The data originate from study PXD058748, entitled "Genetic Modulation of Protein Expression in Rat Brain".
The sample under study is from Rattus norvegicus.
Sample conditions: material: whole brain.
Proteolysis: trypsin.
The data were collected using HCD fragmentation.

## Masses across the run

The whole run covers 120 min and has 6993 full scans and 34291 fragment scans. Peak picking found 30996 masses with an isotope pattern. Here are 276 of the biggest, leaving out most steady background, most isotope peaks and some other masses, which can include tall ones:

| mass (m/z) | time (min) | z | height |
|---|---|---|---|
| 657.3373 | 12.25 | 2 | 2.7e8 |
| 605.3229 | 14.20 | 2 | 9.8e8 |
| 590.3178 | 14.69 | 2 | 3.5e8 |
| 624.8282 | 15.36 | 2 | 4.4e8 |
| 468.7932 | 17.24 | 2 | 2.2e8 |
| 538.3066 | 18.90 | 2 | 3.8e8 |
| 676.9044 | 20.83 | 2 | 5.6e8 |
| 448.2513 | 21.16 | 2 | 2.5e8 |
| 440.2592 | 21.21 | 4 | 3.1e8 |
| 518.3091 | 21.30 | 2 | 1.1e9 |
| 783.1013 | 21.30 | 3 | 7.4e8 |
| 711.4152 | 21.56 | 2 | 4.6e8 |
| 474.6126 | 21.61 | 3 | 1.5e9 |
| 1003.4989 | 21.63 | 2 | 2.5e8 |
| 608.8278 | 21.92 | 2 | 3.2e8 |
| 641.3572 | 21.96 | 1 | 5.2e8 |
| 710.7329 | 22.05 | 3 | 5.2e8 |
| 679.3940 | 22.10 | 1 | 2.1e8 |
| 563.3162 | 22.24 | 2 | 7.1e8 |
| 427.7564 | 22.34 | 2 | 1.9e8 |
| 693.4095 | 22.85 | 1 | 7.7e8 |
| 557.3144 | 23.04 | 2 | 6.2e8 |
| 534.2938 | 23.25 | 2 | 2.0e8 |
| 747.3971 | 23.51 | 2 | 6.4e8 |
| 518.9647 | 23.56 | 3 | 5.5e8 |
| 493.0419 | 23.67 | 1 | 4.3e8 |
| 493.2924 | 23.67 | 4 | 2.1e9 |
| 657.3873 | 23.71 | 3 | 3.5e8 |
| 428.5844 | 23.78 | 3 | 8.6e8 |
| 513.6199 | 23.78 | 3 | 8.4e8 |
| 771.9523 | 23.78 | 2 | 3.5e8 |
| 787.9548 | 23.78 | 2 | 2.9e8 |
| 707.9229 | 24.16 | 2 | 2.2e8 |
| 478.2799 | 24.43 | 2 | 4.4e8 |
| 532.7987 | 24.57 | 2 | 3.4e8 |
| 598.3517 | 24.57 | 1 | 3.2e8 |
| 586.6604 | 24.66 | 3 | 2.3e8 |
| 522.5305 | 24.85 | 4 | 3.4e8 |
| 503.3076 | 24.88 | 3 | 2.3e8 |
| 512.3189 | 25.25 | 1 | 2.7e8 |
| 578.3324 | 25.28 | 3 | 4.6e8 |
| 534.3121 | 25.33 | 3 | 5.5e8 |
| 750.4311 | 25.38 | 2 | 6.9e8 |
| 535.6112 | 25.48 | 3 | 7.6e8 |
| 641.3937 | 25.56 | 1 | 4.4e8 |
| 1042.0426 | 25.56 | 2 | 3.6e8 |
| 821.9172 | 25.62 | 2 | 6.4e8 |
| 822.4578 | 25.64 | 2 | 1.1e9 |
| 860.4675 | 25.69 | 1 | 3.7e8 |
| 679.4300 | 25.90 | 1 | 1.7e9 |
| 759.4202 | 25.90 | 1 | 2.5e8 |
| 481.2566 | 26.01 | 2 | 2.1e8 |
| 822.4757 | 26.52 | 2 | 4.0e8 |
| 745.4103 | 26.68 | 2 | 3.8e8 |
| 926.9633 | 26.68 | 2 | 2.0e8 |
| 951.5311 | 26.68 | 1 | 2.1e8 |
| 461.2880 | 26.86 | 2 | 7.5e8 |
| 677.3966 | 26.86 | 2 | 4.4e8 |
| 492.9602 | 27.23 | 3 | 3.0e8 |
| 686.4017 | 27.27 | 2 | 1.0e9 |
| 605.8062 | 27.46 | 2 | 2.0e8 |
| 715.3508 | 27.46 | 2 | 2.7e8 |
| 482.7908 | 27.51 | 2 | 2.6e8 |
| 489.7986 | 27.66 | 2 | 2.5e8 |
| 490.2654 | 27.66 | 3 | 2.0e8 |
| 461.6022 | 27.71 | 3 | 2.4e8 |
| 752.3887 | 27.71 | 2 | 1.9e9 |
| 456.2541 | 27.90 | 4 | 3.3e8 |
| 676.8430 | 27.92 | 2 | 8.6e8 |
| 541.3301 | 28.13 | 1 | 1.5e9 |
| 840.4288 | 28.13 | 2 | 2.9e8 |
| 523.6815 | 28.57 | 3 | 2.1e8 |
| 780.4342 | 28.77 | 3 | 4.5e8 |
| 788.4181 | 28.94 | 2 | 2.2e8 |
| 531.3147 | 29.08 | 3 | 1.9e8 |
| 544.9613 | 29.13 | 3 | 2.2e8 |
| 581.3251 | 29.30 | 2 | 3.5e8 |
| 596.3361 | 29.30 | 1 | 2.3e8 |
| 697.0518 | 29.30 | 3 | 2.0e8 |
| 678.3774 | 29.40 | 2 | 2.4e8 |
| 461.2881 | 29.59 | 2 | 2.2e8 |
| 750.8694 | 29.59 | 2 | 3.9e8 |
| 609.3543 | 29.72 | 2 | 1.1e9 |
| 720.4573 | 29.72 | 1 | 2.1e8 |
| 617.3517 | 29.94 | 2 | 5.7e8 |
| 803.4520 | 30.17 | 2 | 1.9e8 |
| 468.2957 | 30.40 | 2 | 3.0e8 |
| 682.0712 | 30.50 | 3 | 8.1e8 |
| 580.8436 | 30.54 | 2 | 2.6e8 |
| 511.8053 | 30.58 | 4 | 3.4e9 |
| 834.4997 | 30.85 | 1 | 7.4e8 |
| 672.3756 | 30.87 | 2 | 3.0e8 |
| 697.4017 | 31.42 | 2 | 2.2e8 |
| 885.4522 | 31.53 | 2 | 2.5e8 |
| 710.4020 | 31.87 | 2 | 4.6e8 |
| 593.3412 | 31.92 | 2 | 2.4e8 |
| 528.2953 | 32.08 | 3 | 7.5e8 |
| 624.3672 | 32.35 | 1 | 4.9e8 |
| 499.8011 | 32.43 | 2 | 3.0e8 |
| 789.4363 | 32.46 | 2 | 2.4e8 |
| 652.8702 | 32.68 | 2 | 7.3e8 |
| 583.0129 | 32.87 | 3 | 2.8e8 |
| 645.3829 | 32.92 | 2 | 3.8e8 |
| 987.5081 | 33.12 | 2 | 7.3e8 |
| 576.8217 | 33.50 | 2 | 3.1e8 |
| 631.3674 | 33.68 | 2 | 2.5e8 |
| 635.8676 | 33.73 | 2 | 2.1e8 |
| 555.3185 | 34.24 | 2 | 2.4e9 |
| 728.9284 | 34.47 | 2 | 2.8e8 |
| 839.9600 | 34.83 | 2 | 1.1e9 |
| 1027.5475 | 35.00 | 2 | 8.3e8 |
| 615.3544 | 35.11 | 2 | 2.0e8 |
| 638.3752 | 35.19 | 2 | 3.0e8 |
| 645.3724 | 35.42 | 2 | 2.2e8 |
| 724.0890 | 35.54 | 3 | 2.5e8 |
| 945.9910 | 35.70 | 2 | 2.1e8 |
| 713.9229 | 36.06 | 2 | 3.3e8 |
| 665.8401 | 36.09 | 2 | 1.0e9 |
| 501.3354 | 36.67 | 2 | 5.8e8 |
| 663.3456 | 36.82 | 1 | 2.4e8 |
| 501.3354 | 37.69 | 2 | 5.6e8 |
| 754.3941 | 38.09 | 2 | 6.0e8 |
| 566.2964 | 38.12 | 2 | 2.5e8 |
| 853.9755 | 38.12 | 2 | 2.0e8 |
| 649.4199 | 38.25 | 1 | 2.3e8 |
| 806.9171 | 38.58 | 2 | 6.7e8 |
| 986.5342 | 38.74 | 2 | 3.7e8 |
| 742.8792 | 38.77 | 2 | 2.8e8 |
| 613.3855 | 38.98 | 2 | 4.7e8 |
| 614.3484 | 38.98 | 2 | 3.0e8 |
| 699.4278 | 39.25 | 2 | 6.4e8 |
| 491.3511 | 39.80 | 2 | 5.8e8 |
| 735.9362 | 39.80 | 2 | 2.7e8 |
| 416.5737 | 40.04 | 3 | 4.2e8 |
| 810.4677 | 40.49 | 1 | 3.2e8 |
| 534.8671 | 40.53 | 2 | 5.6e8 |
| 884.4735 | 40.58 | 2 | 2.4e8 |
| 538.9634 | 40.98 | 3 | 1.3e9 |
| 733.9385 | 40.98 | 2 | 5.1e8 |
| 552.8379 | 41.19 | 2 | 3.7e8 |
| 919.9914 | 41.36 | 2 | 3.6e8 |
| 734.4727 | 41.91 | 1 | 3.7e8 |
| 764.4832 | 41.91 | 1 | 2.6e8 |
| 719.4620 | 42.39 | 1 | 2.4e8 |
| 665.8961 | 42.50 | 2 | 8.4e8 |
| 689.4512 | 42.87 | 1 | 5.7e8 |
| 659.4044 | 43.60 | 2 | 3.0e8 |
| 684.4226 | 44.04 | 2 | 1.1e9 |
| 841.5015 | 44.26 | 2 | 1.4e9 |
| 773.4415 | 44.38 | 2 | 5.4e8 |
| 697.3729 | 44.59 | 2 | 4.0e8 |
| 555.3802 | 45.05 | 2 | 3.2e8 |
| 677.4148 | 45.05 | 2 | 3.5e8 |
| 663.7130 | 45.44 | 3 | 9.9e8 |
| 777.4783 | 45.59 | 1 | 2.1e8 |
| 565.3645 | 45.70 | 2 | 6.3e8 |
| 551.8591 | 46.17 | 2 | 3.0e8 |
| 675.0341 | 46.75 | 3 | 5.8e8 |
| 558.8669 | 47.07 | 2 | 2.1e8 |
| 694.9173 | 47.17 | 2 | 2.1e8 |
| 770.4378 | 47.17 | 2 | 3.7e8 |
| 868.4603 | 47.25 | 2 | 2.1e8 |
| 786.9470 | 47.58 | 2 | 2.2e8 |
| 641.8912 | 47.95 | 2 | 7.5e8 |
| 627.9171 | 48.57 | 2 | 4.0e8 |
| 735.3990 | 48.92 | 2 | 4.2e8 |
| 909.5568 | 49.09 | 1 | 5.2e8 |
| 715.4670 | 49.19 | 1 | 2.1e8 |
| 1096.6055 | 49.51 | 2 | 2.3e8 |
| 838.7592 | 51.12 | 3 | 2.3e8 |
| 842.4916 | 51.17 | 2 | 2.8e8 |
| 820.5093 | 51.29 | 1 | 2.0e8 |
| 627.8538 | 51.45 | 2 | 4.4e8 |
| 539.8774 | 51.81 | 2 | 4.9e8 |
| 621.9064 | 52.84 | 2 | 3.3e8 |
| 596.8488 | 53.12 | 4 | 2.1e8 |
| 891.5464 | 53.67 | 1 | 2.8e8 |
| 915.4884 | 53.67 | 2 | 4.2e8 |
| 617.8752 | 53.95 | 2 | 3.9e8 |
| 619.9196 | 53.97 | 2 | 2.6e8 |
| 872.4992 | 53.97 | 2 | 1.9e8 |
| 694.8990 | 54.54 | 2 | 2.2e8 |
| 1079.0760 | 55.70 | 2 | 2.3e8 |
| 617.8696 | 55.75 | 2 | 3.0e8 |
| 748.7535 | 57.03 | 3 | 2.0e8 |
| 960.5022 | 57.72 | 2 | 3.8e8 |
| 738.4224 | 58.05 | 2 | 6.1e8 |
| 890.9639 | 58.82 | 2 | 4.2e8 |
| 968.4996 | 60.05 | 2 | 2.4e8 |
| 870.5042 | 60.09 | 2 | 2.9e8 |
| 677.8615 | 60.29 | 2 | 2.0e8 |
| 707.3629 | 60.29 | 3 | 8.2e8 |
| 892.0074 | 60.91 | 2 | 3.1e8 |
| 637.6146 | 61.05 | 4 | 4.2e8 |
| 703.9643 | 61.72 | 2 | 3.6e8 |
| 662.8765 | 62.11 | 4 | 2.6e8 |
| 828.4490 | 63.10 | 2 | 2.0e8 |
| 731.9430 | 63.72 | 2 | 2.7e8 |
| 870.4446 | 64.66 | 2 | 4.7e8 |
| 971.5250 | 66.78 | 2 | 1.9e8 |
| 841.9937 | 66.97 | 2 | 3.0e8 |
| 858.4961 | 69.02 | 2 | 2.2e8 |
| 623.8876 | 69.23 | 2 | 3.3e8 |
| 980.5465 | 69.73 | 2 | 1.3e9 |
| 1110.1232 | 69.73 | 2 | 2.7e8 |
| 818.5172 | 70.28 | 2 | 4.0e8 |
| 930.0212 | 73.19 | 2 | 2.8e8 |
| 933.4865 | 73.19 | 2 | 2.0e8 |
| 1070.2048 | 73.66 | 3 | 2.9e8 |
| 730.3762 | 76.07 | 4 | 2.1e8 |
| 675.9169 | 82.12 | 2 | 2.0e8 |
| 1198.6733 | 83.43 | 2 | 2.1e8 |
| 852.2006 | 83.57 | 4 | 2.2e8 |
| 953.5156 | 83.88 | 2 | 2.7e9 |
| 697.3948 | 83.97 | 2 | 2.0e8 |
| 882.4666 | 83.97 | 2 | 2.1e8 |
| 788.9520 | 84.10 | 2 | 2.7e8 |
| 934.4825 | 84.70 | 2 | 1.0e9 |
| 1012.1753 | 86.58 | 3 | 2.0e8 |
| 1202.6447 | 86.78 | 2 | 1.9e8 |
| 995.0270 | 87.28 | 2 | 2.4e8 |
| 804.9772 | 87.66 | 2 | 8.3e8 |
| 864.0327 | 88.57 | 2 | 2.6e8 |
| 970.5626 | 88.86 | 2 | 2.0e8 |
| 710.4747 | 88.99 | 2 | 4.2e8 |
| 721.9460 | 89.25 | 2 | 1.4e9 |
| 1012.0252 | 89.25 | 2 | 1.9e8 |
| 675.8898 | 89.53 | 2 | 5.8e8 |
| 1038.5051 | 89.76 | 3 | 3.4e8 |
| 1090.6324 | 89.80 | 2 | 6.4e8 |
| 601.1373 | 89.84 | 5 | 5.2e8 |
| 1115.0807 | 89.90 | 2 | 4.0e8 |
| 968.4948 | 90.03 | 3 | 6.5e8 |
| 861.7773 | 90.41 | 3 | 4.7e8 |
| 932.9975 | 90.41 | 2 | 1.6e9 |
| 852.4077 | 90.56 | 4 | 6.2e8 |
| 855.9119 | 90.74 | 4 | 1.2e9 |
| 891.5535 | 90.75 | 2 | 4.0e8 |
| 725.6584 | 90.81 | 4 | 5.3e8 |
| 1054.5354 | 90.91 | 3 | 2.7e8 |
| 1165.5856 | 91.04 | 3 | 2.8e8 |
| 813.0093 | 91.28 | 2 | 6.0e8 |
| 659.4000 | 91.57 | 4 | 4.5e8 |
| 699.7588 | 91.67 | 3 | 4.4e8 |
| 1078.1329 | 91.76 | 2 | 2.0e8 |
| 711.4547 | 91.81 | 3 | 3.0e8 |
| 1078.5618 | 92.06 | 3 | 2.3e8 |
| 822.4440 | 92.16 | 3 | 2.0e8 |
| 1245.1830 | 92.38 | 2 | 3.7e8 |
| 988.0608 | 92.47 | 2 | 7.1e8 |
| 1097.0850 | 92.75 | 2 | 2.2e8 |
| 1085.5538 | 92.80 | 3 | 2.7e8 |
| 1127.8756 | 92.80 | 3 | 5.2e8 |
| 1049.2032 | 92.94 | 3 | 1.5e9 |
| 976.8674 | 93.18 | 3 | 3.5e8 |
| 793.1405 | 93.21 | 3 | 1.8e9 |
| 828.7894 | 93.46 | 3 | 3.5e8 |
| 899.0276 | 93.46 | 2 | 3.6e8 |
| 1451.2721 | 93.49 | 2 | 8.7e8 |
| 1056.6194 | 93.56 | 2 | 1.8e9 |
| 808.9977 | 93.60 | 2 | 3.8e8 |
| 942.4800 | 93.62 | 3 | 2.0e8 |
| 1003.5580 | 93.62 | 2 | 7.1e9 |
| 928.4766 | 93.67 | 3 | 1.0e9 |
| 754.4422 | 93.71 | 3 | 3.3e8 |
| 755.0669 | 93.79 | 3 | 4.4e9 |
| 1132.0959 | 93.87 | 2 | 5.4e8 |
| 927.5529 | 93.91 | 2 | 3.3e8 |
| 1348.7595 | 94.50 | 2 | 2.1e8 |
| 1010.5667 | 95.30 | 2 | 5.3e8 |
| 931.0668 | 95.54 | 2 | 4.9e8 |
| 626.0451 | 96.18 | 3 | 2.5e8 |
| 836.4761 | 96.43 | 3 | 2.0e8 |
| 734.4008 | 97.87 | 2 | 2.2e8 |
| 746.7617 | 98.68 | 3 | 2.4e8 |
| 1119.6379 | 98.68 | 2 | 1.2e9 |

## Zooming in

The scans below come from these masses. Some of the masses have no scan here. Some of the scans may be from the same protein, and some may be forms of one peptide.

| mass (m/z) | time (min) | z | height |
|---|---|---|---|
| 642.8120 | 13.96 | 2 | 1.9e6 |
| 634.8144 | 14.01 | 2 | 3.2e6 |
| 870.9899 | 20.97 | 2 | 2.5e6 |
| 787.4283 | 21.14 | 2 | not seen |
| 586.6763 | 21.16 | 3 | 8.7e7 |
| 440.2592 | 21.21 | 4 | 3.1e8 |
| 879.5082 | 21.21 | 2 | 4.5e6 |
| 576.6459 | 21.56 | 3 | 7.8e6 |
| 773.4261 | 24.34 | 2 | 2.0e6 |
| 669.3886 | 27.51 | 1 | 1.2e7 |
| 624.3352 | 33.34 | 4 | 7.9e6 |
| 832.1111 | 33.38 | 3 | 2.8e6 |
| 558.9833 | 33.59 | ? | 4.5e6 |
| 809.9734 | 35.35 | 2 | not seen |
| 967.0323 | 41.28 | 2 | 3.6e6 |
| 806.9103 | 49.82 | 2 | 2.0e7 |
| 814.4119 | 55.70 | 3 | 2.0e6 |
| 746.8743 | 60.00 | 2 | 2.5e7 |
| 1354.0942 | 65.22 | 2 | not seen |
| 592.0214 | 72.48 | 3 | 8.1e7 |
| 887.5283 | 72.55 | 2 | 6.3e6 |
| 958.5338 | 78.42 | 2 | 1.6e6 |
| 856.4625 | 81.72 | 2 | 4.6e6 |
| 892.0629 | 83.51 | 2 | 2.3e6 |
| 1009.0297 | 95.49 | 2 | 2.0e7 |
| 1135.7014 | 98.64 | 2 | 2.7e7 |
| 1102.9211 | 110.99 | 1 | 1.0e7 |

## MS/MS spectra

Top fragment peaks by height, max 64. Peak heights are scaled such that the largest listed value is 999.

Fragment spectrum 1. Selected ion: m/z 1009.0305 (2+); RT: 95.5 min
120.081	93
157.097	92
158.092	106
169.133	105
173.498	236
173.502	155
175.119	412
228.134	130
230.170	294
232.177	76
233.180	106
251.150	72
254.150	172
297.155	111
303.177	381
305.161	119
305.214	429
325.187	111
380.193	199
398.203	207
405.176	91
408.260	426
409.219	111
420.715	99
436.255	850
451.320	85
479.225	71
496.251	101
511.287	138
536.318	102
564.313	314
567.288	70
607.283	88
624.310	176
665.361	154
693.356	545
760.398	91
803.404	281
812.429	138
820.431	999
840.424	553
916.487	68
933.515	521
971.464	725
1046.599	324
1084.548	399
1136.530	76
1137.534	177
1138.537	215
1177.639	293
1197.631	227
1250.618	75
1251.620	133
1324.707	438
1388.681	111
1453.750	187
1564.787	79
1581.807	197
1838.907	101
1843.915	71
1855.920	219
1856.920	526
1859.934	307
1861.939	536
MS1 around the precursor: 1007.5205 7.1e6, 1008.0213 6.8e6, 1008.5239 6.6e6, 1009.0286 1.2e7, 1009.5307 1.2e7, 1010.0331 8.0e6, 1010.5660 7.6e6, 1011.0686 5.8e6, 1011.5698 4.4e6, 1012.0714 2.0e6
What it could be:
* [TMTpro]-MQEFMILPVGASSFR [near certain, 99%]
Source protein: Alpha-enolase (Eno1, P04764)
Peak labels:
820.431: y8
436.255: b1
971.464: b5
840.424: b4
693.356: b3
933.515: y9
1324.707: y12
305.214: intact tag
408.260: a1
175.119: y1
1084.548: b6
1046.599: y10
564.313: b2
1177.639: y11
803.404: y8-NH3
1197.631: b7
1581.807: y14
1453.750: y13
624.310: y6
254.150: int. PVG
665.361: a3
812.429: a4
228.134: int. VGA
305.161: y2-NH3
325.187: int. PVGA
409.219: y3
158.092: y1-NH3
536.318: a2
496.251: y4
120.081: imm(F)
157.097: int. VG
405.176: int. QEF
607.283: y6-NH3
1564.787: y14-NH3
479.225: y4-NH3
567.288: y5
916.487: y9-NH3

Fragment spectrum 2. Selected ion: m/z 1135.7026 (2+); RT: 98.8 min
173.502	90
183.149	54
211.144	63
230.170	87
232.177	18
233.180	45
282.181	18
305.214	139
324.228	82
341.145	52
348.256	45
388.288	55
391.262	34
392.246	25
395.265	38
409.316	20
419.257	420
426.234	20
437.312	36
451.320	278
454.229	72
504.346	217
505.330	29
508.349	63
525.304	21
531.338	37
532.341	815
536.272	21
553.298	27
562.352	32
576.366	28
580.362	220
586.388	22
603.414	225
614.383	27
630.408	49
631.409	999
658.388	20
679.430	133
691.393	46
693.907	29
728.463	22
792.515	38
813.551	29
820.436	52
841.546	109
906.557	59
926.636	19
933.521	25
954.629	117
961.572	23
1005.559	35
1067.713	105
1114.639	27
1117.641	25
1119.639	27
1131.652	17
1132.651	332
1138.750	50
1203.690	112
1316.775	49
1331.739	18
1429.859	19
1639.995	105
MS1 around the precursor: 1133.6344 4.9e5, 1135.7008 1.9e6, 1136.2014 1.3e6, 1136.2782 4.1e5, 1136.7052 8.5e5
What it could be:
* [TMTpro]-NLVPLLLAPENLVEK[TMTpro] [near certain, 99%]
Source protein: Atlastin GTPase 2 (Atl2, A0ABK0L7Q4)
Peak labels:
631.409: b3
532.341: b2
419.257: b1
1132.651: y7
451.320: y1
603.414: a3
580.362: y2
504.346: a2
305.214: intact tag
679.430: y3
954.629: b6
1203.690: y8
841.546: b5
1067.713: b7
1639.995: y12
324.228: int. PLL
454.229: int. PENL
211.144: int. PL
508.349: int. PLLLA
906.557: y5
183.149: int. PL-CO
341.145: int. PEN
1138.750: b8
1316.775: y9
395.265: int. LLAP
792.515: y4
437.312: int. PLLL
391.262: a1
562.352: y2-H2O
813.551: a5
1114.639: y7-H2O
614.383: b3-NH3
553.298: int. PENLV
728.463: b4
926.636: a6
1429.859: y10
282.181: int. LAP

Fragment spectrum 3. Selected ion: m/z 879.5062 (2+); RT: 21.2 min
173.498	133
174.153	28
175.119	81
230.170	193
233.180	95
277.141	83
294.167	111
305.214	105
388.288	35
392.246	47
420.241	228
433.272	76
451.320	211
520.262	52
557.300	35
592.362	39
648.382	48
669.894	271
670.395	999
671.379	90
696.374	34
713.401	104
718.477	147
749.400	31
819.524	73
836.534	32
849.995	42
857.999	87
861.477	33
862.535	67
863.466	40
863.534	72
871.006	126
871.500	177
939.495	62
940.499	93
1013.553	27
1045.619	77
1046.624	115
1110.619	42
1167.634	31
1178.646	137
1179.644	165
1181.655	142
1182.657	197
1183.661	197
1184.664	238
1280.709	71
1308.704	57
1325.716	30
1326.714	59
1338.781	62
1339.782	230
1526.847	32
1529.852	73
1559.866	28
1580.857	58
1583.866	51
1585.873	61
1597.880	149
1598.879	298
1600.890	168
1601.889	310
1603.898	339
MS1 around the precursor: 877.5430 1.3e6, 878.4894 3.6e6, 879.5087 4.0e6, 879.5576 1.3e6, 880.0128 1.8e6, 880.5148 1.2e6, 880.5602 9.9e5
What it could be:
* [TMTpro]-DHRPETPGIK[TMTpro] [very likely, 90%]
Source protein: Pleckstrin and Sec7 domain containing 3 (Psd3, A0A8I5Y8H6)
Peak labels:
669.894: y9^2
420.241: b1
451.320: y1
718.477: y4
305.214: intact tag
713.401: b3
1045.619: y7
819.524: y5
1338.781: y9
939.495: b5
392.246: a1
592.362: y8-H2O^2
557.300: b2
696.374: b3-NH3

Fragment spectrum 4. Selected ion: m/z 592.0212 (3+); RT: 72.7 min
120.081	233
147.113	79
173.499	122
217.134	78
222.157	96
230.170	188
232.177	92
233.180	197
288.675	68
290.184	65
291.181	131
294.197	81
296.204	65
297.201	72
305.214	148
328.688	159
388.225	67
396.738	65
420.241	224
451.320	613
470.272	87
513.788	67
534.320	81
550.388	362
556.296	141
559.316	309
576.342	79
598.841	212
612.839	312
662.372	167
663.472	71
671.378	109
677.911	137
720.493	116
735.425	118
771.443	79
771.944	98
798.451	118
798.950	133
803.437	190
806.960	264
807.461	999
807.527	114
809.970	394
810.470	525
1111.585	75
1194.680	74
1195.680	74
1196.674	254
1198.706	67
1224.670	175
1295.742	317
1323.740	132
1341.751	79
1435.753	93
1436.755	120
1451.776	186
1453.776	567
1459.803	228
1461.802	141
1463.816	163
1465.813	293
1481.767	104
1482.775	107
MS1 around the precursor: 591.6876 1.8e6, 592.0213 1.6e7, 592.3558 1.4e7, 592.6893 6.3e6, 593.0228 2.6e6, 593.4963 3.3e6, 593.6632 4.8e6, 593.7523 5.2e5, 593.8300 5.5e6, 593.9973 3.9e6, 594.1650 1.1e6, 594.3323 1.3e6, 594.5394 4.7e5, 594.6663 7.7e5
What it could be:
* [TMTpro]-DRPFFSGLVK[TMTpro] [near certain, 99%]
Source protein: Nucleoside diphosphate kinase A (Nme1, Q05982)
Peak labels:
451.320: y1
550.388: y2
1295.742: a9
612.839: b8^2
559.316: b2-NH3
1196.674: a8
120.081: imm(F)
420.241: b1
803.437: b4-NH3
1224.670: b8
662.372: b9^2
328.688: b3-NH3^2
305.214: intact tag
556.296: b7^2
677.911: y9^2
1323.740: b9
720.493: y4
807.527: y5
576.342: b2
1111.585: b7
663.472: y3
288.675: b2^2
1198.706: y8

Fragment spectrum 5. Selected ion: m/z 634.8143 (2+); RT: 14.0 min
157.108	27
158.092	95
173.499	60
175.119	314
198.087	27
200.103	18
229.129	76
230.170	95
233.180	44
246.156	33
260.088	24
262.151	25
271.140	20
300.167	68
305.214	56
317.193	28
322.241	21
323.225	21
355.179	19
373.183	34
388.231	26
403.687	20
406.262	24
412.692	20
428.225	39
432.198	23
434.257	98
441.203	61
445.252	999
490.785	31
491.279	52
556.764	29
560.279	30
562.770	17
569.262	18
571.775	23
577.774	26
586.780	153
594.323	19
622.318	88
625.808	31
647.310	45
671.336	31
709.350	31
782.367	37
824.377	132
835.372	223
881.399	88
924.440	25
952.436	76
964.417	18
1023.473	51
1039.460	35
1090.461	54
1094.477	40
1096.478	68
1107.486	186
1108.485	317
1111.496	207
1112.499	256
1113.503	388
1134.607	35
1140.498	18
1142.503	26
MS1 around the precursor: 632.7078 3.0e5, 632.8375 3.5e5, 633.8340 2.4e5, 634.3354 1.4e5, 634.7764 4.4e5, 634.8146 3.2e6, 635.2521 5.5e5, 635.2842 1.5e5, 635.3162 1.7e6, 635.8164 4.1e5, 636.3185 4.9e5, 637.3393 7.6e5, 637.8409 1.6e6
What it could be:
* [TMTpro]-EGMSDGAAAR [near certain, 99%]
Source protein: Aquaporin-4 (Aqp4, A0A0G2K336)
Peak labels:
445.252: y5
175.119: y1
835.372: y9
824.377: b5
434.257: b1
158.092: y1-NH3
881.399: b6
622.318: b3
229.129: y2-NH3
952.436: b7
300.167: y3-NH3
305.214: intact tag
491.279: b2
1023.473: b8
647.310: y7
428.225: y5-NH3
246.156: y2
709.350: b4
625.808: p-H2O^2
560.279: y6
317.193: y3
157.108: y1-H2O
388.231: y4
924.440: a7
260.088: int. SDG
406.262: a1
271.140: int. GAAA
594.323: a3
200.103: int. GAA

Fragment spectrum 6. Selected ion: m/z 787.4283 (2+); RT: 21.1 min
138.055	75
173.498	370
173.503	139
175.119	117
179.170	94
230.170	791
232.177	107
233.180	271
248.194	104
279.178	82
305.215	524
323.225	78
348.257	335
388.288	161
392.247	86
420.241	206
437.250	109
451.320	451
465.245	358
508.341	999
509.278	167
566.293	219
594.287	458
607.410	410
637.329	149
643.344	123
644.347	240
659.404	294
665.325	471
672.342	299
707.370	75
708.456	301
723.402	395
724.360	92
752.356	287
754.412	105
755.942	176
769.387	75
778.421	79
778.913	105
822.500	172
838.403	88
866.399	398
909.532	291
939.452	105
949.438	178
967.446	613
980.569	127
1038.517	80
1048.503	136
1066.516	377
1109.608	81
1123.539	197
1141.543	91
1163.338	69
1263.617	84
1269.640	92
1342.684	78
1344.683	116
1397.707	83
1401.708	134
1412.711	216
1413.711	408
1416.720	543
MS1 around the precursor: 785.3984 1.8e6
What it could be:
* [TMTpro]-C[Carbamidomethyl]EASNTVGK[TMTpro] [near certain, 99%]
Source protein: Cell adhesion molecule 1 (Cadm1, Q6AYP5)
Peak labels:
508.341: y2
967.446: b6
305.215: intact tag
665.325: b3
594.287: b2
451.320: y1
607.410: y3
866.399: b5
1066.516: b7
465.245: b1
708.456: y4
909.532: y6
752.356: b4
566.293: a2
1123.539: b8
949.438: b6-H2O
822.500: y5
637.329: a3
1048.503: b7-H2O
980.569: y7
437.250: a1
778.913: p-NH3^2
939.452: a6
724.360: a4
838.403: a5
1109.608: y8
1038.517: a7
778.421: p-H2O^2

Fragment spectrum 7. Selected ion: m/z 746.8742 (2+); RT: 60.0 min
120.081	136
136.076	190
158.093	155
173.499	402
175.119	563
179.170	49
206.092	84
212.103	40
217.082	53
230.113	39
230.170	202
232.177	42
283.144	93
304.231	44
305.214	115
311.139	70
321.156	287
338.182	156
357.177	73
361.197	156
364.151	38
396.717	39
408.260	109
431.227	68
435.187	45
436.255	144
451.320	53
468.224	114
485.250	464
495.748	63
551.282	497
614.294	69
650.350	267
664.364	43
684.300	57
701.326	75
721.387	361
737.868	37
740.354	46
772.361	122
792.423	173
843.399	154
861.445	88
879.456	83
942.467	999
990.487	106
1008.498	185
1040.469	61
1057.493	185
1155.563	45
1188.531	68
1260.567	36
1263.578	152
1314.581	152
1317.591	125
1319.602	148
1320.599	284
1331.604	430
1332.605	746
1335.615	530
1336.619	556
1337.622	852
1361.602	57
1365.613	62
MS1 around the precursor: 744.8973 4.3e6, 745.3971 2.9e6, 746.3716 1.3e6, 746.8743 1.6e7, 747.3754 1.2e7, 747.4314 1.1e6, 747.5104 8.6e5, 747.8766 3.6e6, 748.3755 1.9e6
What it could be:
* [TMTpro]-MDVAASEFYR [near certain, 99%]
Source protein: Alpha-enolase (Eno1, P04764) (or a close relative)
Peak labels:
942.467: y8
175.119: y1
551.282: b2
485.250: y3
721.387: b4
321.156: y2-NH3
650.350: b3
136.076: imm(Y)
1008.498: b7
1057.493: y9
792.423: b5
338.182: y2
158.093: y1-NH3
843.399: y7
436.255: b1
120.081: imm(F)
772.361: y6
305.214: intact tag
468.224: y3-NH3
408.260: a1
990.487: b7-H2O
283.144: int. FY-CO
861.445: b6-H2O
879.456: b6
701.326: y5
357.177: int. DVAA
311.139: int. FY
614.294: y4
1040.469: y9-NH3
684.300: y5-NH3
217.082: int. SE
1155.563: b8
435.187: int. ASEF
212.103: int. AAS-H2O
230.113: int. AAS
364.151: int. SEF
737.868: p-H2O^2

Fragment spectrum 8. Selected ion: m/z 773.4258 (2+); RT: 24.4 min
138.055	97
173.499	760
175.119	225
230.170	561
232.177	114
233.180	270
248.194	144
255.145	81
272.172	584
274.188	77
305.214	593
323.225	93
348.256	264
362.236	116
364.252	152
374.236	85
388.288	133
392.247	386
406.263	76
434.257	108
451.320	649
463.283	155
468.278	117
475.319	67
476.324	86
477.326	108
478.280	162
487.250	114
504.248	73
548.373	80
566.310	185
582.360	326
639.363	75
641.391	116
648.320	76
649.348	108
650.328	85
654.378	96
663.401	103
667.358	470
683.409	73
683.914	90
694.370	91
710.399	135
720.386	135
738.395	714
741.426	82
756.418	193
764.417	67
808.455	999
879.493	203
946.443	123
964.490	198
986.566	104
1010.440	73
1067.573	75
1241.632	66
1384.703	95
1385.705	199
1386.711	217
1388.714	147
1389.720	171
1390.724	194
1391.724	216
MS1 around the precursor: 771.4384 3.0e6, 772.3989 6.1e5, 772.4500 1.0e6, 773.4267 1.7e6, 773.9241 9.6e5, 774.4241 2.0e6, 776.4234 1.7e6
What it could be:
* [TMTpro]-SSSTAPEMK[TMTpro] [near certain, 99%]
Source protein: Transcription factor 20 (Tcf20, A0A8I5YBI4)
Peak labels:
808.455: y4
738.395: b5
451.320: y1
305.214: intact tag
667.358: b4
392.247: b1
582.360: y2
879.493: y5
964.490: b7
566.310: b3
364.252: a1
720.386: b5-H2O
710.399: a5
649.348: b4-H2O
694.370: y3-NH3
639.363: a4
1067.573: y7
764.417: p-H2O^2

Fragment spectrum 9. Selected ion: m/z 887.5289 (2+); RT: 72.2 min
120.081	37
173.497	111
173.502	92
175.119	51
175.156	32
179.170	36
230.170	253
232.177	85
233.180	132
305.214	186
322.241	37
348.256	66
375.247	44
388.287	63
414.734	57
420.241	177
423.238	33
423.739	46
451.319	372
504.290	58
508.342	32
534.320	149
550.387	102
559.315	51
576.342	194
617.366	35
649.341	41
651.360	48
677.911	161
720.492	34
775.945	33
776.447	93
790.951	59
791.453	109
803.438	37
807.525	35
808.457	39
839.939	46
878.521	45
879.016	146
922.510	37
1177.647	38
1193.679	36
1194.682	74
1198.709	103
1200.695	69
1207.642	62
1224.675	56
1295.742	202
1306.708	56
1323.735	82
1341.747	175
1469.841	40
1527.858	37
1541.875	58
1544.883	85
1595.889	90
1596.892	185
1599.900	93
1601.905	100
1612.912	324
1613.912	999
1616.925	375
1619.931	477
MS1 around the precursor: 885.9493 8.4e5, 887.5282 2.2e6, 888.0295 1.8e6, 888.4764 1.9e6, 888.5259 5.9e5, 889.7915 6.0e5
Same neutral mass as scan 4, at another charge and at about the same time. The peaks in common include that scan's b8, b9, y1, y2, y4, y5, y8 and y9^2.
What it could be:
* [TMTpro]-DRPFFSGLVK[TMTpro] [near certain, 99%]
Source protein: Nucleoside diphosphate kinase A (Nme1, Q05982)
Peak labels:
451.319: y1
1295.742: a9
576.342: b2
305.214: intact tag
420.241: b1
677.911: y9^2
879.016: p-NH3^2
1198.709: y8
550.387: y2
1323.735: b9
1207.642: b8-NH3
1224.675: b8
1306.708: b9-NH3
559.315: b2-NH3
878.521: p-H2O^2
803.438: b4-NH3
120.081: imm(F)
807.525: y5
720.492: y4

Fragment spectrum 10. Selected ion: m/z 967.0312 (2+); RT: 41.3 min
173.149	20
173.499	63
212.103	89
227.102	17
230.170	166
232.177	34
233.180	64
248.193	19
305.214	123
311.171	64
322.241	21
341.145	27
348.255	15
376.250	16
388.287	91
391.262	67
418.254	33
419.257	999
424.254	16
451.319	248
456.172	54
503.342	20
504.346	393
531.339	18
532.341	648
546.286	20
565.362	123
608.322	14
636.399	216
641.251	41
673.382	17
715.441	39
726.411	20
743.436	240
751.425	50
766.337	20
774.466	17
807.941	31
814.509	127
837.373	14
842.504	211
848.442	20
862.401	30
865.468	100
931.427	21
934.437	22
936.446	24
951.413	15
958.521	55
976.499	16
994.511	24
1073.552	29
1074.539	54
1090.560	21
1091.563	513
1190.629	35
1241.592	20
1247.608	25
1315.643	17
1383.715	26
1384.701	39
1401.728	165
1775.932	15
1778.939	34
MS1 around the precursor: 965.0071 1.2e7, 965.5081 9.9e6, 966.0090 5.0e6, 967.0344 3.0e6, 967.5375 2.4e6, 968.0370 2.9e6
What it could be:
* [TMTpro]-NIPNVPENDANK[TMTpro] [near certain, 99%]
Source protein: Protein GOLM2 (Golm2, D3ZW58)
Peak labels:
419.257: b1
532.341: b2
1091.563: y7
504.346: a2
451.319: y1
743.436: b4
636.399: y3
842.504: b5
1401.728: y10
814.509: a5
565.362: y2
305.214: intact tag
865.468: y5
212.103: int. PN
391.262: a1
311.171: int. PNV
958.521: p-NH3^2
456.172: int. PEND
1074.539: y7-NH3
751.425: y4
641.251: int. PENDAN
1384.701: y10-NH3
715.441: a4
1190.629: y8
1073.552: y7-H2O
341.145: int. PEN
1383.715: y10-H2O
994.511: y6
726.411: b4-NH3
848.442: y5-NH3
546.286: y7^2
227.102: int. PE
976.499: y6-H2O
424.254: int. IPNV

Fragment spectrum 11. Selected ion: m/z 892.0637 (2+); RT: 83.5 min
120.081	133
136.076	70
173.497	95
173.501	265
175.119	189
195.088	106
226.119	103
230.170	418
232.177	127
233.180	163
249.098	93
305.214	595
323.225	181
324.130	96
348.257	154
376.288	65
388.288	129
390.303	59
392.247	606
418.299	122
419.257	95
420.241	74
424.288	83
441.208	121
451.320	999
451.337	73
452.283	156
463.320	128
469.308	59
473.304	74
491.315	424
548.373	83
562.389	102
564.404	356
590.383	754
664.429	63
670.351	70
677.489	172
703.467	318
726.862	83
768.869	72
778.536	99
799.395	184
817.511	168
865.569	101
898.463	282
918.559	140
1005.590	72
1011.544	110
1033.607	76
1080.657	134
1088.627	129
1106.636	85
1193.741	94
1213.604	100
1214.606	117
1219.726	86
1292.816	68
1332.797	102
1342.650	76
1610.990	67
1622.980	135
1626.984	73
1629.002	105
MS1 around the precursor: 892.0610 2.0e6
What it could be:
* [TMTpro]-SVVLNTSTLLK[TMTpro] [near certain, 99%]
Source protein: E3 ubiquitin-protein ligase TTC3 (Ttc3, D3ZSP7)
Peak labels:
451.320: y1
590.383: b3
392.247: b1
305.214: intact tag
491.315: b2
564.404: y2
703.467: b4
677.489: y3
817.511: b5
918.559: b6
1080.657: y7
1088.627: b8-H2O
463.320: a2
562.389: a3
1332.797: b10
865.569: y5
778.536: y4
1193.741: y8
1219.726: b9
1106.636: b8
473.304: b2-H2O
1005.590: b7
1292.816: y9

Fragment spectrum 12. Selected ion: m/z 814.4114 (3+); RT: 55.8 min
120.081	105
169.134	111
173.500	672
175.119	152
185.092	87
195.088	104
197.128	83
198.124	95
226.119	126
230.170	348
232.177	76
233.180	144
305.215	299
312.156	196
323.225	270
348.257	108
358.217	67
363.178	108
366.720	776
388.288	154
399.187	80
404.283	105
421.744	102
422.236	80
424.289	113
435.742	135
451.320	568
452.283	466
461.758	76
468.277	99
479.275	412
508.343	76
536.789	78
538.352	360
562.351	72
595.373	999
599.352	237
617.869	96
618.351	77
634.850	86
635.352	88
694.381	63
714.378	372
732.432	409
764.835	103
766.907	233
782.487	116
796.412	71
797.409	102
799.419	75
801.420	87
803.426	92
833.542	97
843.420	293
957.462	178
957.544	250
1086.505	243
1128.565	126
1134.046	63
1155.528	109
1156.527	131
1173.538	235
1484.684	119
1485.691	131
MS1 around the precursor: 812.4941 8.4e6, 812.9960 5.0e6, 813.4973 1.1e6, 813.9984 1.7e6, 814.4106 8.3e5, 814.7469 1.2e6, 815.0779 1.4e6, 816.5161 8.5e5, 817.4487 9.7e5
What it could be:
* [TMTpro]-FFDENESPVDPQHGSK[TMTpro] [near certain, 99%]
Source protein: Protein GOLM2 (Golm2, D3ZW58)
Peak labels:
595.373: y3
366.720: y4^2
451.320: y1
452.283: b1
479.275: y6^2
732.432: y4
714.378: b3
538.352: y2
305.215: intact tag
843.420: b4
957.544: y6
1086.505: b6
599.352: b2
1173.538: b7
312.156: int. PVD
957.462: b5
1156.527: b7-H2O isotope
1485.691: b10 isotope
226.119: int. PQ
1484.684: b10
424.289: a1
169.134: int. PV-CO
1155.528: b7-H2O
363.178: int. PQH
120.081: imm(F)
195.088: int. HG
421.744: y5-H2O^2
198.124: int. PQ-CO
635.352: y9^2 isotope
185.092: int. SP
634.850: y9^2
197.128: int. PV
422.236: y5-NH3^2
399.187: int. SPVD
536.789: y7^2

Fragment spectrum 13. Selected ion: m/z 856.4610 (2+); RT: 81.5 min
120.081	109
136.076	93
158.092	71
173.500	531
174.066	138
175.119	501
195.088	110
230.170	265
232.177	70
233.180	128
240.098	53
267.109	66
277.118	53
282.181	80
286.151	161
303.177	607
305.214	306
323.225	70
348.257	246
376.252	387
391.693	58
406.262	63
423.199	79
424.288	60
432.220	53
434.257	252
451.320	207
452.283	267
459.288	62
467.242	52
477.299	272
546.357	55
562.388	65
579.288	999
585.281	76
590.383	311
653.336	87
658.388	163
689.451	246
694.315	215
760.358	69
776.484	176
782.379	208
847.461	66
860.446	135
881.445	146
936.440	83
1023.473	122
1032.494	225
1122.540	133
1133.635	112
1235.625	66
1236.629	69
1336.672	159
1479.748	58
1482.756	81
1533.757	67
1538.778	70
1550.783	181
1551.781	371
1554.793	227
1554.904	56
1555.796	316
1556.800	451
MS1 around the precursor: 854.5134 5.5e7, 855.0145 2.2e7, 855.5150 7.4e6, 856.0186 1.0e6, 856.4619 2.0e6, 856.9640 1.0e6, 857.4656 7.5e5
What it could be:
* [TMTpro]-ATIVSLEDFEQR [near certain, 99%]
Source protein: Nuclear distribution protein nudE-like 1 (Ndel1, Q78PB6)
Peak labels:
579.288: y4
303.177: y2
175.119: y1
376.252: b1
590.383: b3
305.214: intact tag
477.299: b2
348.257: a1
689.451: b4
694.315: y5
776.484: b5
286.151: y2-NH3
1336.672: y11
1122.540: y9
1023.473: y8
1133.635: b8
120.081: imm(F)
936.440: y7
158.092: y1-NH3
1236.629: y10 isotope
847.461: p-H2O^2
1235.625: y10
562.388: a3
459.288: b2-H2O
277.118: int. FE
432.220: y3

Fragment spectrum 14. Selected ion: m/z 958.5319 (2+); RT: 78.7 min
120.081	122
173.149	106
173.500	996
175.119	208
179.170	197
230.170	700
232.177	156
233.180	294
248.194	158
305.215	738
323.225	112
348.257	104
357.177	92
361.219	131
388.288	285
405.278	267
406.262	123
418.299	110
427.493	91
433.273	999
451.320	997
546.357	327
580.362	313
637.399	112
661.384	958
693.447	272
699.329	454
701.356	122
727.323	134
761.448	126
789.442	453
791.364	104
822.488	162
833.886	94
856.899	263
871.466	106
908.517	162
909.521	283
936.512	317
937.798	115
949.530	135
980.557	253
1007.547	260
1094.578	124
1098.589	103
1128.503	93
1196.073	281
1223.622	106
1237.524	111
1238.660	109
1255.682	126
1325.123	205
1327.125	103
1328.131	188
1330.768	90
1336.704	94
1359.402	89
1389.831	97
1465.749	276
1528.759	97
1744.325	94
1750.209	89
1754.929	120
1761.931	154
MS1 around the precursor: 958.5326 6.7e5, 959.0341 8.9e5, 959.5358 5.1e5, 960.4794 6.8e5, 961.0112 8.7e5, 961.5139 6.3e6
What it could be:
* [TMTpro]-QIDQFASEIEK[TMTpro] [near certain, 99%]
Source protein: Dehydrogenase/reductase SDR family member 6 (Bdh2, D4A1J4)
Peak labels:
433.273: b1
451.320: y1
661.384: b3
305.215: intact tag
789.442: b4
546.357: b2
936.512: b5
580.362: y2
909.521: y5
1465.749: b10
693.447: y3
405.278: a1
1007.547: b6
980.557: y6
908.517: a5
822.488: y4
949.530: p-H2O^2
1255.682: y8
761.448: a4
1094.578: b7
120.081: imm(F)
1238.660: y8-NH3
1223.622: b8
1336.704: b9
357.177: int. IDQ

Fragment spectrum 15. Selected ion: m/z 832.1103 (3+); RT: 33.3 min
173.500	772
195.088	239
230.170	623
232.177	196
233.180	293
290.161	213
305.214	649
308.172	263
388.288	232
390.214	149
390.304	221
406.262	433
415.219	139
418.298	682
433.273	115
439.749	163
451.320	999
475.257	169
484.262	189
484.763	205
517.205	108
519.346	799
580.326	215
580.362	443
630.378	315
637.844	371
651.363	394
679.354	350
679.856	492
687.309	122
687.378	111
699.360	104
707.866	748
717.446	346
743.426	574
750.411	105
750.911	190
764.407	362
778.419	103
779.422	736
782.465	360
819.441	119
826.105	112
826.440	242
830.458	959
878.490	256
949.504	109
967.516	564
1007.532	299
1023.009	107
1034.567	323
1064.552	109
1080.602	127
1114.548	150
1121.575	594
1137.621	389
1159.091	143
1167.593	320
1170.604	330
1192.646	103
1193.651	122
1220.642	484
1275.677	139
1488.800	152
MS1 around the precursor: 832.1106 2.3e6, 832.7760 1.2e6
What it could be:
* [TMTpro]-TSSAQVEGGVHGLHSYEK[TMTpro] [near certain, 99%]
Source protein: Inosine-5'-monophosphate dehydrogenase 2 (Impdh2, E9PU28)
Peak labels:
451.320: y1
830.458: y4
707.866: b12^2
779.422: b5
305.214: intact tag
1121.575: b9
743.426: y3
967.516: y5
679.856: b11^2 isotope
1220.642: b10
580.362: y2
406.262: b1
651.363: b4
1137.621: y7
637.844: y8^2
764.407: b13^2
679.354: b11^2
1007.532: b7
308.172: int. HGL
878.490: b6
826.440: p-NH3^3
195.088: int. HG
580.326: b3
484.763: y5^2 isotope
484.262: y5^2
475.257: y5-H2O^2
1080.602: y6
1193.651: a10 isotope
826.105: p-H2O^3
687.378: y9^2
1064.552: b8
949.504: y5-H2O
517.205: int. HSYE
1192.646: a10

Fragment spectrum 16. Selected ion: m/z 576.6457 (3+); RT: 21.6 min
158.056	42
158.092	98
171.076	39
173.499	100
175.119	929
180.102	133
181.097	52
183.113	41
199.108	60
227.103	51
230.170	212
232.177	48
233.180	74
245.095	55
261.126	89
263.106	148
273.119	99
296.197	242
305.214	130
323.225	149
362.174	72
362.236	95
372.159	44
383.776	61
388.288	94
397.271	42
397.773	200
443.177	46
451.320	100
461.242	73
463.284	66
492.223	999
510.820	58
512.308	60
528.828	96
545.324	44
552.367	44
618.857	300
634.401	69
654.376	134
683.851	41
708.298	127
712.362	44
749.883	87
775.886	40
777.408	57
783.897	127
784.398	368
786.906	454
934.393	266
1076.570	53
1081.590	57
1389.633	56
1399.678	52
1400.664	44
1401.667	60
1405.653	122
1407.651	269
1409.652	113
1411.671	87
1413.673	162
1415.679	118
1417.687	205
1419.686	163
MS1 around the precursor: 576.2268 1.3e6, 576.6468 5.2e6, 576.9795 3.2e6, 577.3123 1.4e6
What it could be:
* [TMTpro]-GK[TMTpro]PETDAMDR [near certain, 99%]
Source protein: Tight junction protein ZO-1 (Tjp1, A0A0G2K2P5)
Peak labels:
492.223: y4
175.119: y1
618.857: b6^2
934.393: y8
397.773: b2^2
654.376: b7^2
305.214: intact tag
708.298: y6
273.119: y2-NH3
158.092: y1-NH3
362.236: b1
510.820: b4^2
777.408: b9^2
443.177: int. PETD
683.851: y9^2

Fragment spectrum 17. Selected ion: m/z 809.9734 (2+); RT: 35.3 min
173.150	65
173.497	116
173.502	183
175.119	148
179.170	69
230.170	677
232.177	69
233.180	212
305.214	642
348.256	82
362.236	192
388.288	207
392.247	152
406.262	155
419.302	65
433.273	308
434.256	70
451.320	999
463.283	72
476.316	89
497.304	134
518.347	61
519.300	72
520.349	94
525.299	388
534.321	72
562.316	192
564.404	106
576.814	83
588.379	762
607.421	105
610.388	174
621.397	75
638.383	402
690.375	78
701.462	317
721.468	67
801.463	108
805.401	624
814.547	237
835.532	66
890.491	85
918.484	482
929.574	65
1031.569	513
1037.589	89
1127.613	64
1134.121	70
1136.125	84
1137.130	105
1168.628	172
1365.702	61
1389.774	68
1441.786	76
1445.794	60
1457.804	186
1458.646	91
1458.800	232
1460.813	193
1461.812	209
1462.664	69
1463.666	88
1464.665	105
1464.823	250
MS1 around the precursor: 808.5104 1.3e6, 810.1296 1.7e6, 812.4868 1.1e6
What it could be:
* [TMTpro]-QEQDLLHK[TMTpro] [near certain, 99%]
Source protein: Myb-binding protein 1A (Mybbp1a, O35821)
Peak labels:
451.320: y1
588.379: y2
305.214: intact tag
805.401: b4
1031.569: b6
918.484: b5
701.462: y3
433.273: b1
814.547: y4
562.316: b2
1168.628: b7
801.463: p-NH3^2
890.491: a5
690.375: b3
534.321: a2
929.574: y5

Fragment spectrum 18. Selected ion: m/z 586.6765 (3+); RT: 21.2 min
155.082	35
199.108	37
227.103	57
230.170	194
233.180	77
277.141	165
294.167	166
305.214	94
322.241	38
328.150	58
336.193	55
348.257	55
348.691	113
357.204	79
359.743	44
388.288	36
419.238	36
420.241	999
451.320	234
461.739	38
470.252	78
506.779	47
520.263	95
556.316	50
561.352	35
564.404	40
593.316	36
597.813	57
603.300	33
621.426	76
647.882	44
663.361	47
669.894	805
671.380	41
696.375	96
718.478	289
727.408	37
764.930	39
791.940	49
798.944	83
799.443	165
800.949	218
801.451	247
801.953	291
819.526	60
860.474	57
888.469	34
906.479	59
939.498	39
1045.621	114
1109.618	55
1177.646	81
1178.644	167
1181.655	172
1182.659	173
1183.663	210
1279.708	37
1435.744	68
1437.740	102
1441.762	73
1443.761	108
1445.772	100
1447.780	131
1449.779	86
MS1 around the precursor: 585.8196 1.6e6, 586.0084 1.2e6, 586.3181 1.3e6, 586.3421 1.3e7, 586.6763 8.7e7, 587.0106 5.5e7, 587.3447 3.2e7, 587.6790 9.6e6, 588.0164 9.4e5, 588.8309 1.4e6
The same neutral mass as scan 3, at another charge and at about the same time. Recurring here: that scan's b1, b5, y1, y4, y5, y7 and y9^2.
What it could be:
* [TMTpro]-DHRPETPGIK[TMTpro] [near certain, 99%]
Source protein: Pleckstrin and Sec7 domain containing 3 (Psd3, A0A8I5Y8H6)
Peak labels:
420.241: b1
669.894: y9^2
718.478: y4
451.320: y1
294.167: int. HR
1045.621: y7
348.691: b3-NH3^2
696.375: b3-NH3
520.263: int. HRPE
305.214: intact tag
357.204: b3^2
470.252: b5^2
621.426: y3
819.526: y5
328.150: int. PET
597.813: b8^2
227.103: int. PE
359.743: y4^2
564.404: y2
939.498: b5
461.739: b5-NH3^2
199.108: int. TP
155.082: int. PG

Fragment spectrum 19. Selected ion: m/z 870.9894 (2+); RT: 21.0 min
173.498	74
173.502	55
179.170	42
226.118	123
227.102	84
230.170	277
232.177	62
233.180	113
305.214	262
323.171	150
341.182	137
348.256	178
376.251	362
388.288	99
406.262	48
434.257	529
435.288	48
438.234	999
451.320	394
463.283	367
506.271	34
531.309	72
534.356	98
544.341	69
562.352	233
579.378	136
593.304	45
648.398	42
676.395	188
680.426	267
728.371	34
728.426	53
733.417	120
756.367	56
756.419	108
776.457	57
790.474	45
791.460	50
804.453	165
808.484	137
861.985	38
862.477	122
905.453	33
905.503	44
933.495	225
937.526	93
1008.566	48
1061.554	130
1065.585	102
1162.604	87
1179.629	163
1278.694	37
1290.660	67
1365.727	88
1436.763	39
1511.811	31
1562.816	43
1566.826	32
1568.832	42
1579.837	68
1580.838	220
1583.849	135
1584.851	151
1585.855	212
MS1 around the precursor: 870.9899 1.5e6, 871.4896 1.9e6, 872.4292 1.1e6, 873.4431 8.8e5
What it could be:
* [TMTpro]-ASVNGAEQTQK[TMTpro] [near certain, 99%]
Source protein: Tight junction protein ZO-1 (Tjp1, A0A0G2K2P5)
Peak labels:
451.320: y1
463.283: b2
376.251: b1
680.426: y3
305.214: intact tag
562.352: b3
933.495: b7
676.395: b4
348.256: a1
804.453: b6
1179.629: y8
808.484: y4
579.378: y2
1061.554: b8
862.477: p-NH3^2
733.417: b5
1065.585: y7
534.356: a3
937.526: y5
1365.727: y10
1162.604: b9
544.341: b3-H2O
1290.660: b10
776.457: a6
791.460: y4-NH3
435.288: a2
1008.566: y6
790.474: y4-H2O
905.503: a7
648.398: a4
861.985: p-H2O^2
1278.694: y9

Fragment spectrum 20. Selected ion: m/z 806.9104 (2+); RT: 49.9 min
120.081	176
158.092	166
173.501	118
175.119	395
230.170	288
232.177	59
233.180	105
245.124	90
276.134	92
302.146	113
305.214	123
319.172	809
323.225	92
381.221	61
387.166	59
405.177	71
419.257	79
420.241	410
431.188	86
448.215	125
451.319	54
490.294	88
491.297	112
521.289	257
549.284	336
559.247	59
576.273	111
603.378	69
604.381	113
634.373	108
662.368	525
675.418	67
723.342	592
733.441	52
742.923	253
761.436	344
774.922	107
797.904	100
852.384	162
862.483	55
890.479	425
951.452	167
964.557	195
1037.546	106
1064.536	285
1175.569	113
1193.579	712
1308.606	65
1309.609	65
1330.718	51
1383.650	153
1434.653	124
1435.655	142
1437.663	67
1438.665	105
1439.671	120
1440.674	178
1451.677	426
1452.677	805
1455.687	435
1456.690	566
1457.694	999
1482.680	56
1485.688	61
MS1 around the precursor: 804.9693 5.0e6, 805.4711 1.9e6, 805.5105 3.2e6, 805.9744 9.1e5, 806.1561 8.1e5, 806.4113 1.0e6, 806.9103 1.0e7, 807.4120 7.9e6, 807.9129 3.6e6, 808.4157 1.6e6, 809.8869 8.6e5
What it could be:
* [TMTpro]-DELVEFQEGSR [near certain, 99%]
Source protein: Nuclear distribution protein nudE-like 1 (Ndel1, Q78PB6)
Peak labels:
319.172: y3
1193.579: y10
723.342: y6
662.368: b3
890.479: b5
420.241: b1
175.119: y1
761.436: b4
549.284: b2
1064.536: y9
521.289: a2
120.081: imm(F)
951.452: y8
158.092: y1-NH3
852.384: y7
448.215: y4
305.214: intact tag
1175.569: y10-H2O
302.146: y3-NH3
576.273: y5
634.373: a3
1037.546: b6
797.904: p-H2O^2
276.134: int. FQ
245.124: y2-NH3
431.188: y4-NH3
405.177: int. EFQ
387.166: int. EFQ-H2O
559.247: y5-NH3
862.483: a5
733.441: a4

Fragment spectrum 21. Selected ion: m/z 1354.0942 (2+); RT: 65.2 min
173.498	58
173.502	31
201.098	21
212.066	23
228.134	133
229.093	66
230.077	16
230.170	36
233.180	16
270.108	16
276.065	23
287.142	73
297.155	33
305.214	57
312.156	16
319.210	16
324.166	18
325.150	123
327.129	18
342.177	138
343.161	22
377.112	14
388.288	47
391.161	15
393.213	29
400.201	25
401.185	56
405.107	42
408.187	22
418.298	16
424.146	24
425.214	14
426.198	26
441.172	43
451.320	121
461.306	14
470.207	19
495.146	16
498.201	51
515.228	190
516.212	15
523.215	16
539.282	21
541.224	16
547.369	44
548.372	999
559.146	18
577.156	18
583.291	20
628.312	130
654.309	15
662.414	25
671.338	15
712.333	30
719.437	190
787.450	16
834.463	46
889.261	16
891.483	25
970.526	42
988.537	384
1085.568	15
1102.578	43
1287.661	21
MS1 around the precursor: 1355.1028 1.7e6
What it could be:
* [Acetyl]-MLNNLTDC[Carbamidomethyl]EDGDGGANPGDGNPK[TMTpro] [near certain, 99%]
Source protein: Isoform 2 of Solute carrier family 12 member 5 (Slc12a5, Q63633-2) (or a close relative)
Peak labels:
548.372: y2
988.537: y7
515.228: b4
719.437: y4
342.177: int. LNN
228.134: int. LN
628.312: b5
451.320: y1
287.142: b2
229.093: int. NN
305.214: intact tag
401.185: b3
498.201: b4-NH3
834.463: y5
1102.578: y8
441.172: int. PGDGN
970.526: y7-H2O
405.107: int. DC[Carbamidomethyl]E
712.333: b6-NH3
662.414: y3
891.483: y6
276.065: int. DC[Carbamidomethyl]
201.098: int. NN-CO
1287.661: y11
327.129: int. PGDG
230.077: int. GDG
270.108: int. PGD
377.112: int. TDC[Carbamidomethyl]

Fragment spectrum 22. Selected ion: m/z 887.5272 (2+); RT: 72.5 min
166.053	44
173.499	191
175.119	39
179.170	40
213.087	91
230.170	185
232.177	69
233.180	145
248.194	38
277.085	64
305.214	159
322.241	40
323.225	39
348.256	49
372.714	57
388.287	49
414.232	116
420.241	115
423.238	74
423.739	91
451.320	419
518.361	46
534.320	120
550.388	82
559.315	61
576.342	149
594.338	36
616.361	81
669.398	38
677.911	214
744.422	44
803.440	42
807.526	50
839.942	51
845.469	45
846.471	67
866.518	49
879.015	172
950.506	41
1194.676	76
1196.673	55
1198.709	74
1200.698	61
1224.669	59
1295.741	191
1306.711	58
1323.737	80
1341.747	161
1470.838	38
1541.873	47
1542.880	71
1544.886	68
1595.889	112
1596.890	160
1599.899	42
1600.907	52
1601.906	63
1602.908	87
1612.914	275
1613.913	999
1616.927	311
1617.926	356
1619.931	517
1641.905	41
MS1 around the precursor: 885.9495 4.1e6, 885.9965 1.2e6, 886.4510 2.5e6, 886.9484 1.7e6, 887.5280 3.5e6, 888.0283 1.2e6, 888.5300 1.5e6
Same neutral mass as scan 4, at another charge and at about the same time. The peaks in common include that scan's b2, b8, b9, y1, y2, y5, y8 and y9^2.
What it could be:
* [TMTpro]-DRPFFSGLVK[TMTpro] [near certain, 98%]
Source protein: Nucleoside diphosphate kinase A (Nme1, Q05982)
Peak labels:
451.320: y1
677.911: y9^2
1295.741: a9
879.015: p-NH3^2
305.214: intact tag
576.342: b2
420.241: b1
550.388: y2
1323.737: b9
1198.709: y8
559.315: b2-NH3
1224.669: b8
1306.711: b9-NH3
1196.673: a8
807.526: y5
803.440: b4-NH3
950.506: b5-NH3
669.398: y9-NH3^2

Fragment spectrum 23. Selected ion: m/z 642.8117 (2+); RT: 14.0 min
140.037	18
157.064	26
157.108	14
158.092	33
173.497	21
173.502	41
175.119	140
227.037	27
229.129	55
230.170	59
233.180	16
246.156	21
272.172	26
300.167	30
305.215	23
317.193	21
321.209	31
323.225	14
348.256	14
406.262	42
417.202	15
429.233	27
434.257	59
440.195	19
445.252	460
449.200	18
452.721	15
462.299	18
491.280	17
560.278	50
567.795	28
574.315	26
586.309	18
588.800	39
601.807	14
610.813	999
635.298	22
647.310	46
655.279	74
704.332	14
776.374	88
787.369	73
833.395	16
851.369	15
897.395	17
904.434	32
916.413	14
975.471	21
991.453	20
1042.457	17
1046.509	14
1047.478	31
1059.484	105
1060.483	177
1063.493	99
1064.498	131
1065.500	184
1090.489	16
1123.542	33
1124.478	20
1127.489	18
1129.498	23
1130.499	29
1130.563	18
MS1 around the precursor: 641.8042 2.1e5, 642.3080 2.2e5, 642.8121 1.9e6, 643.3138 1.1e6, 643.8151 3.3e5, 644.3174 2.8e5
Against scan 5, this peptide measures about 15.99 Da heavier. Recurring here: scan 5's b1, b2, y1, y2, y3, y5, y6 and y7. Shifted by that mass: scan 5's b6 to 897.395, y9 to 851.369.
What it could be:
* [TMTpro]-EGM[Oxidation]SDGAAAR [near certain, 99%]
Source protein: Aquaporin-4 (Aqp4, A0A0G2K336)
Peak labels:
610.813: p-CH4SO^2
445.252: y5
175.119: y1
776.374: b5-CH4SO
787.369: y9-CH4SO
434.257: b1
229.129: y2-NH3
560.278: y6
647.310: y7
406.262: a1
158.092: y1-NH3
904.434: b7-CH4SO
300.167: y3-NH3
574.315: b3-CH4SO
305.215: intact tag
246.156: y2
975.471: b8-CH4SO
317.193: y3
897.395: b6
491.280: b2
833.395: b6-CH4SO
851.369: y9
1046.509: b9-CH4SO
157.108: y1-H2O

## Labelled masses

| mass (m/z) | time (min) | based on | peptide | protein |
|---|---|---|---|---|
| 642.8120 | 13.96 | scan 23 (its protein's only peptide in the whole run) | [TMTpro]-EGM[Oxidation]SDGAAAR | Aqp4 (rests on one peptide) |
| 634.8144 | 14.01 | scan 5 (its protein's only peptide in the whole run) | [TMTpro]-EGMSDGAAAR | Aqp4 (rests on one peptide) |
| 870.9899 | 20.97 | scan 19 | [TMTpro]-ASVNGAEQTQK[TMTpro] | Tjp1 |
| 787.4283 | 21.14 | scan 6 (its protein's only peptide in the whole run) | [TMTpro]-C[Carbamidomethyl]EASNTVGK[TMTpro] | Cadm1 (rests on one peptide) |
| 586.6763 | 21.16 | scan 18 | [TMTpro]-DHRPETPGIK[TMTpro] | Psd3 |
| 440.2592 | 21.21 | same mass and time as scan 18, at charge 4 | [TMTpro]-DHRPETPGIK[TMTpro] | Psd3 |
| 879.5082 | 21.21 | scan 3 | [TMTpro]-DHRPETPGIK[TMTpro] | Psd3 |
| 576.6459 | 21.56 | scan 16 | [TMTpro]-GK[TMTpro]PETDAMDR | Tjp1 |
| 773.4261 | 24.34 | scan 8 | [TMTpro]-SSSTAPEMK[TMTpro] | Tcf20 |
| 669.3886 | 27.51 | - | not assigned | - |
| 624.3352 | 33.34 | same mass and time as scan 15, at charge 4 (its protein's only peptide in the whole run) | [TMTpro]-TSSAQVEGGVHGLHSYEK[TMTpro] | Impdh2 (rests on one peptide) |
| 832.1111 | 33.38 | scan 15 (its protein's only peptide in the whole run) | [TMTpro]-TSSAQVEGGVHGLHSYEK[TMTpro] | Impdh2 (rests on one peptide) |
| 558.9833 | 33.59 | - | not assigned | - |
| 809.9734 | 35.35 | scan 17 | [TMTpro]-QEQDLLHK[TMTpro] | Mybbp1a |
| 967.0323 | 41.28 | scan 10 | [TMTpro]-NIPNVPENDANK[TMTpro] | Golm2 |
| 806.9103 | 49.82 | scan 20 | [TMTpro]-DELVEFQEGSR | Ndel1 |
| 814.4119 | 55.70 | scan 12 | [TMTpro]-FFDENESPVDPQHGSK[TMTpro] | Golm2 |
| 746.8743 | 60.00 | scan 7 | [TMTpro]-MDVAASEFYR | Eno1 (or a close relative) |
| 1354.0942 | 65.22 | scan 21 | [Acetyl]-MLNNLTDC[Carbamidomethyl]EDGDGGANPGDGNPK[TMTpro] | Slc12a5 (or a close relative) |
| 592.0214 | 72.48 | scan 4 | [TMTpro]-DRPFFSGLVK[TMTpro] | Nme1 |
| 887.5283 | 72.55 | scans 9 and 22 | [TMTpro]-DRPFFSGLVK[TMTpro] | Nme1 |
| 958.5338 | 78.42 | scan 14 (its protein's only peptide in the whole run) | [TMTpro]-QIDQFASEIEK[TMTpro] | Bdh2 (rests on one peptide) |
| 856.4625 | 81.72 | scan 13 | [TMTpro]-ATIVSLEDFEQR | Ndel1 |
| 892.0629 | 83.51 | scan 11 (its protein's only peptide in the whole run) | [TMTpro]-SVVLNTSTLLK[TMTpro] | Ttc3 (rests on one peptide) |
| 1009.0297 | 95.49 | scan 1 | [TMTpro]-MQEFMILPVGASSFR | Eno1 |
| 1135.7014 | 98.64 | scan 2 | [TMTpro]-NLVPLLLAPENLVEK[TMTpro] | Atl2 |
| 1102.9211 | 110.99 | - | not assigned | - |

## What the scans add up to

- Scans 1 and 7: 2 peptides of Alpha-enolase (Eno1, P04764). These scans cover residues 165-179 and 244-253 of its 434 residues. 1 of the peptides could also come from a close relative.
- Scans 10 and 12: 2 peptides of Protein GOLM2 (Golm2, D3ZW58). These scans cover residues 215-226 and 359-374 of its 435 residues.
- Scans 13 and 20: 2 peptides of Nuclear distribution protein nudE-like 1 (Ndel1, Q78PB6). These scans cover residues 35-45 and 131-142 of its 345 residues.
- Scans 16 and 19: 2 peptides of Tight junction protein ZO-1 (Tjp1, A0A0G2K2P5). These scans cover residues 1401-1410 and 1505-1515 of its 1765 residues.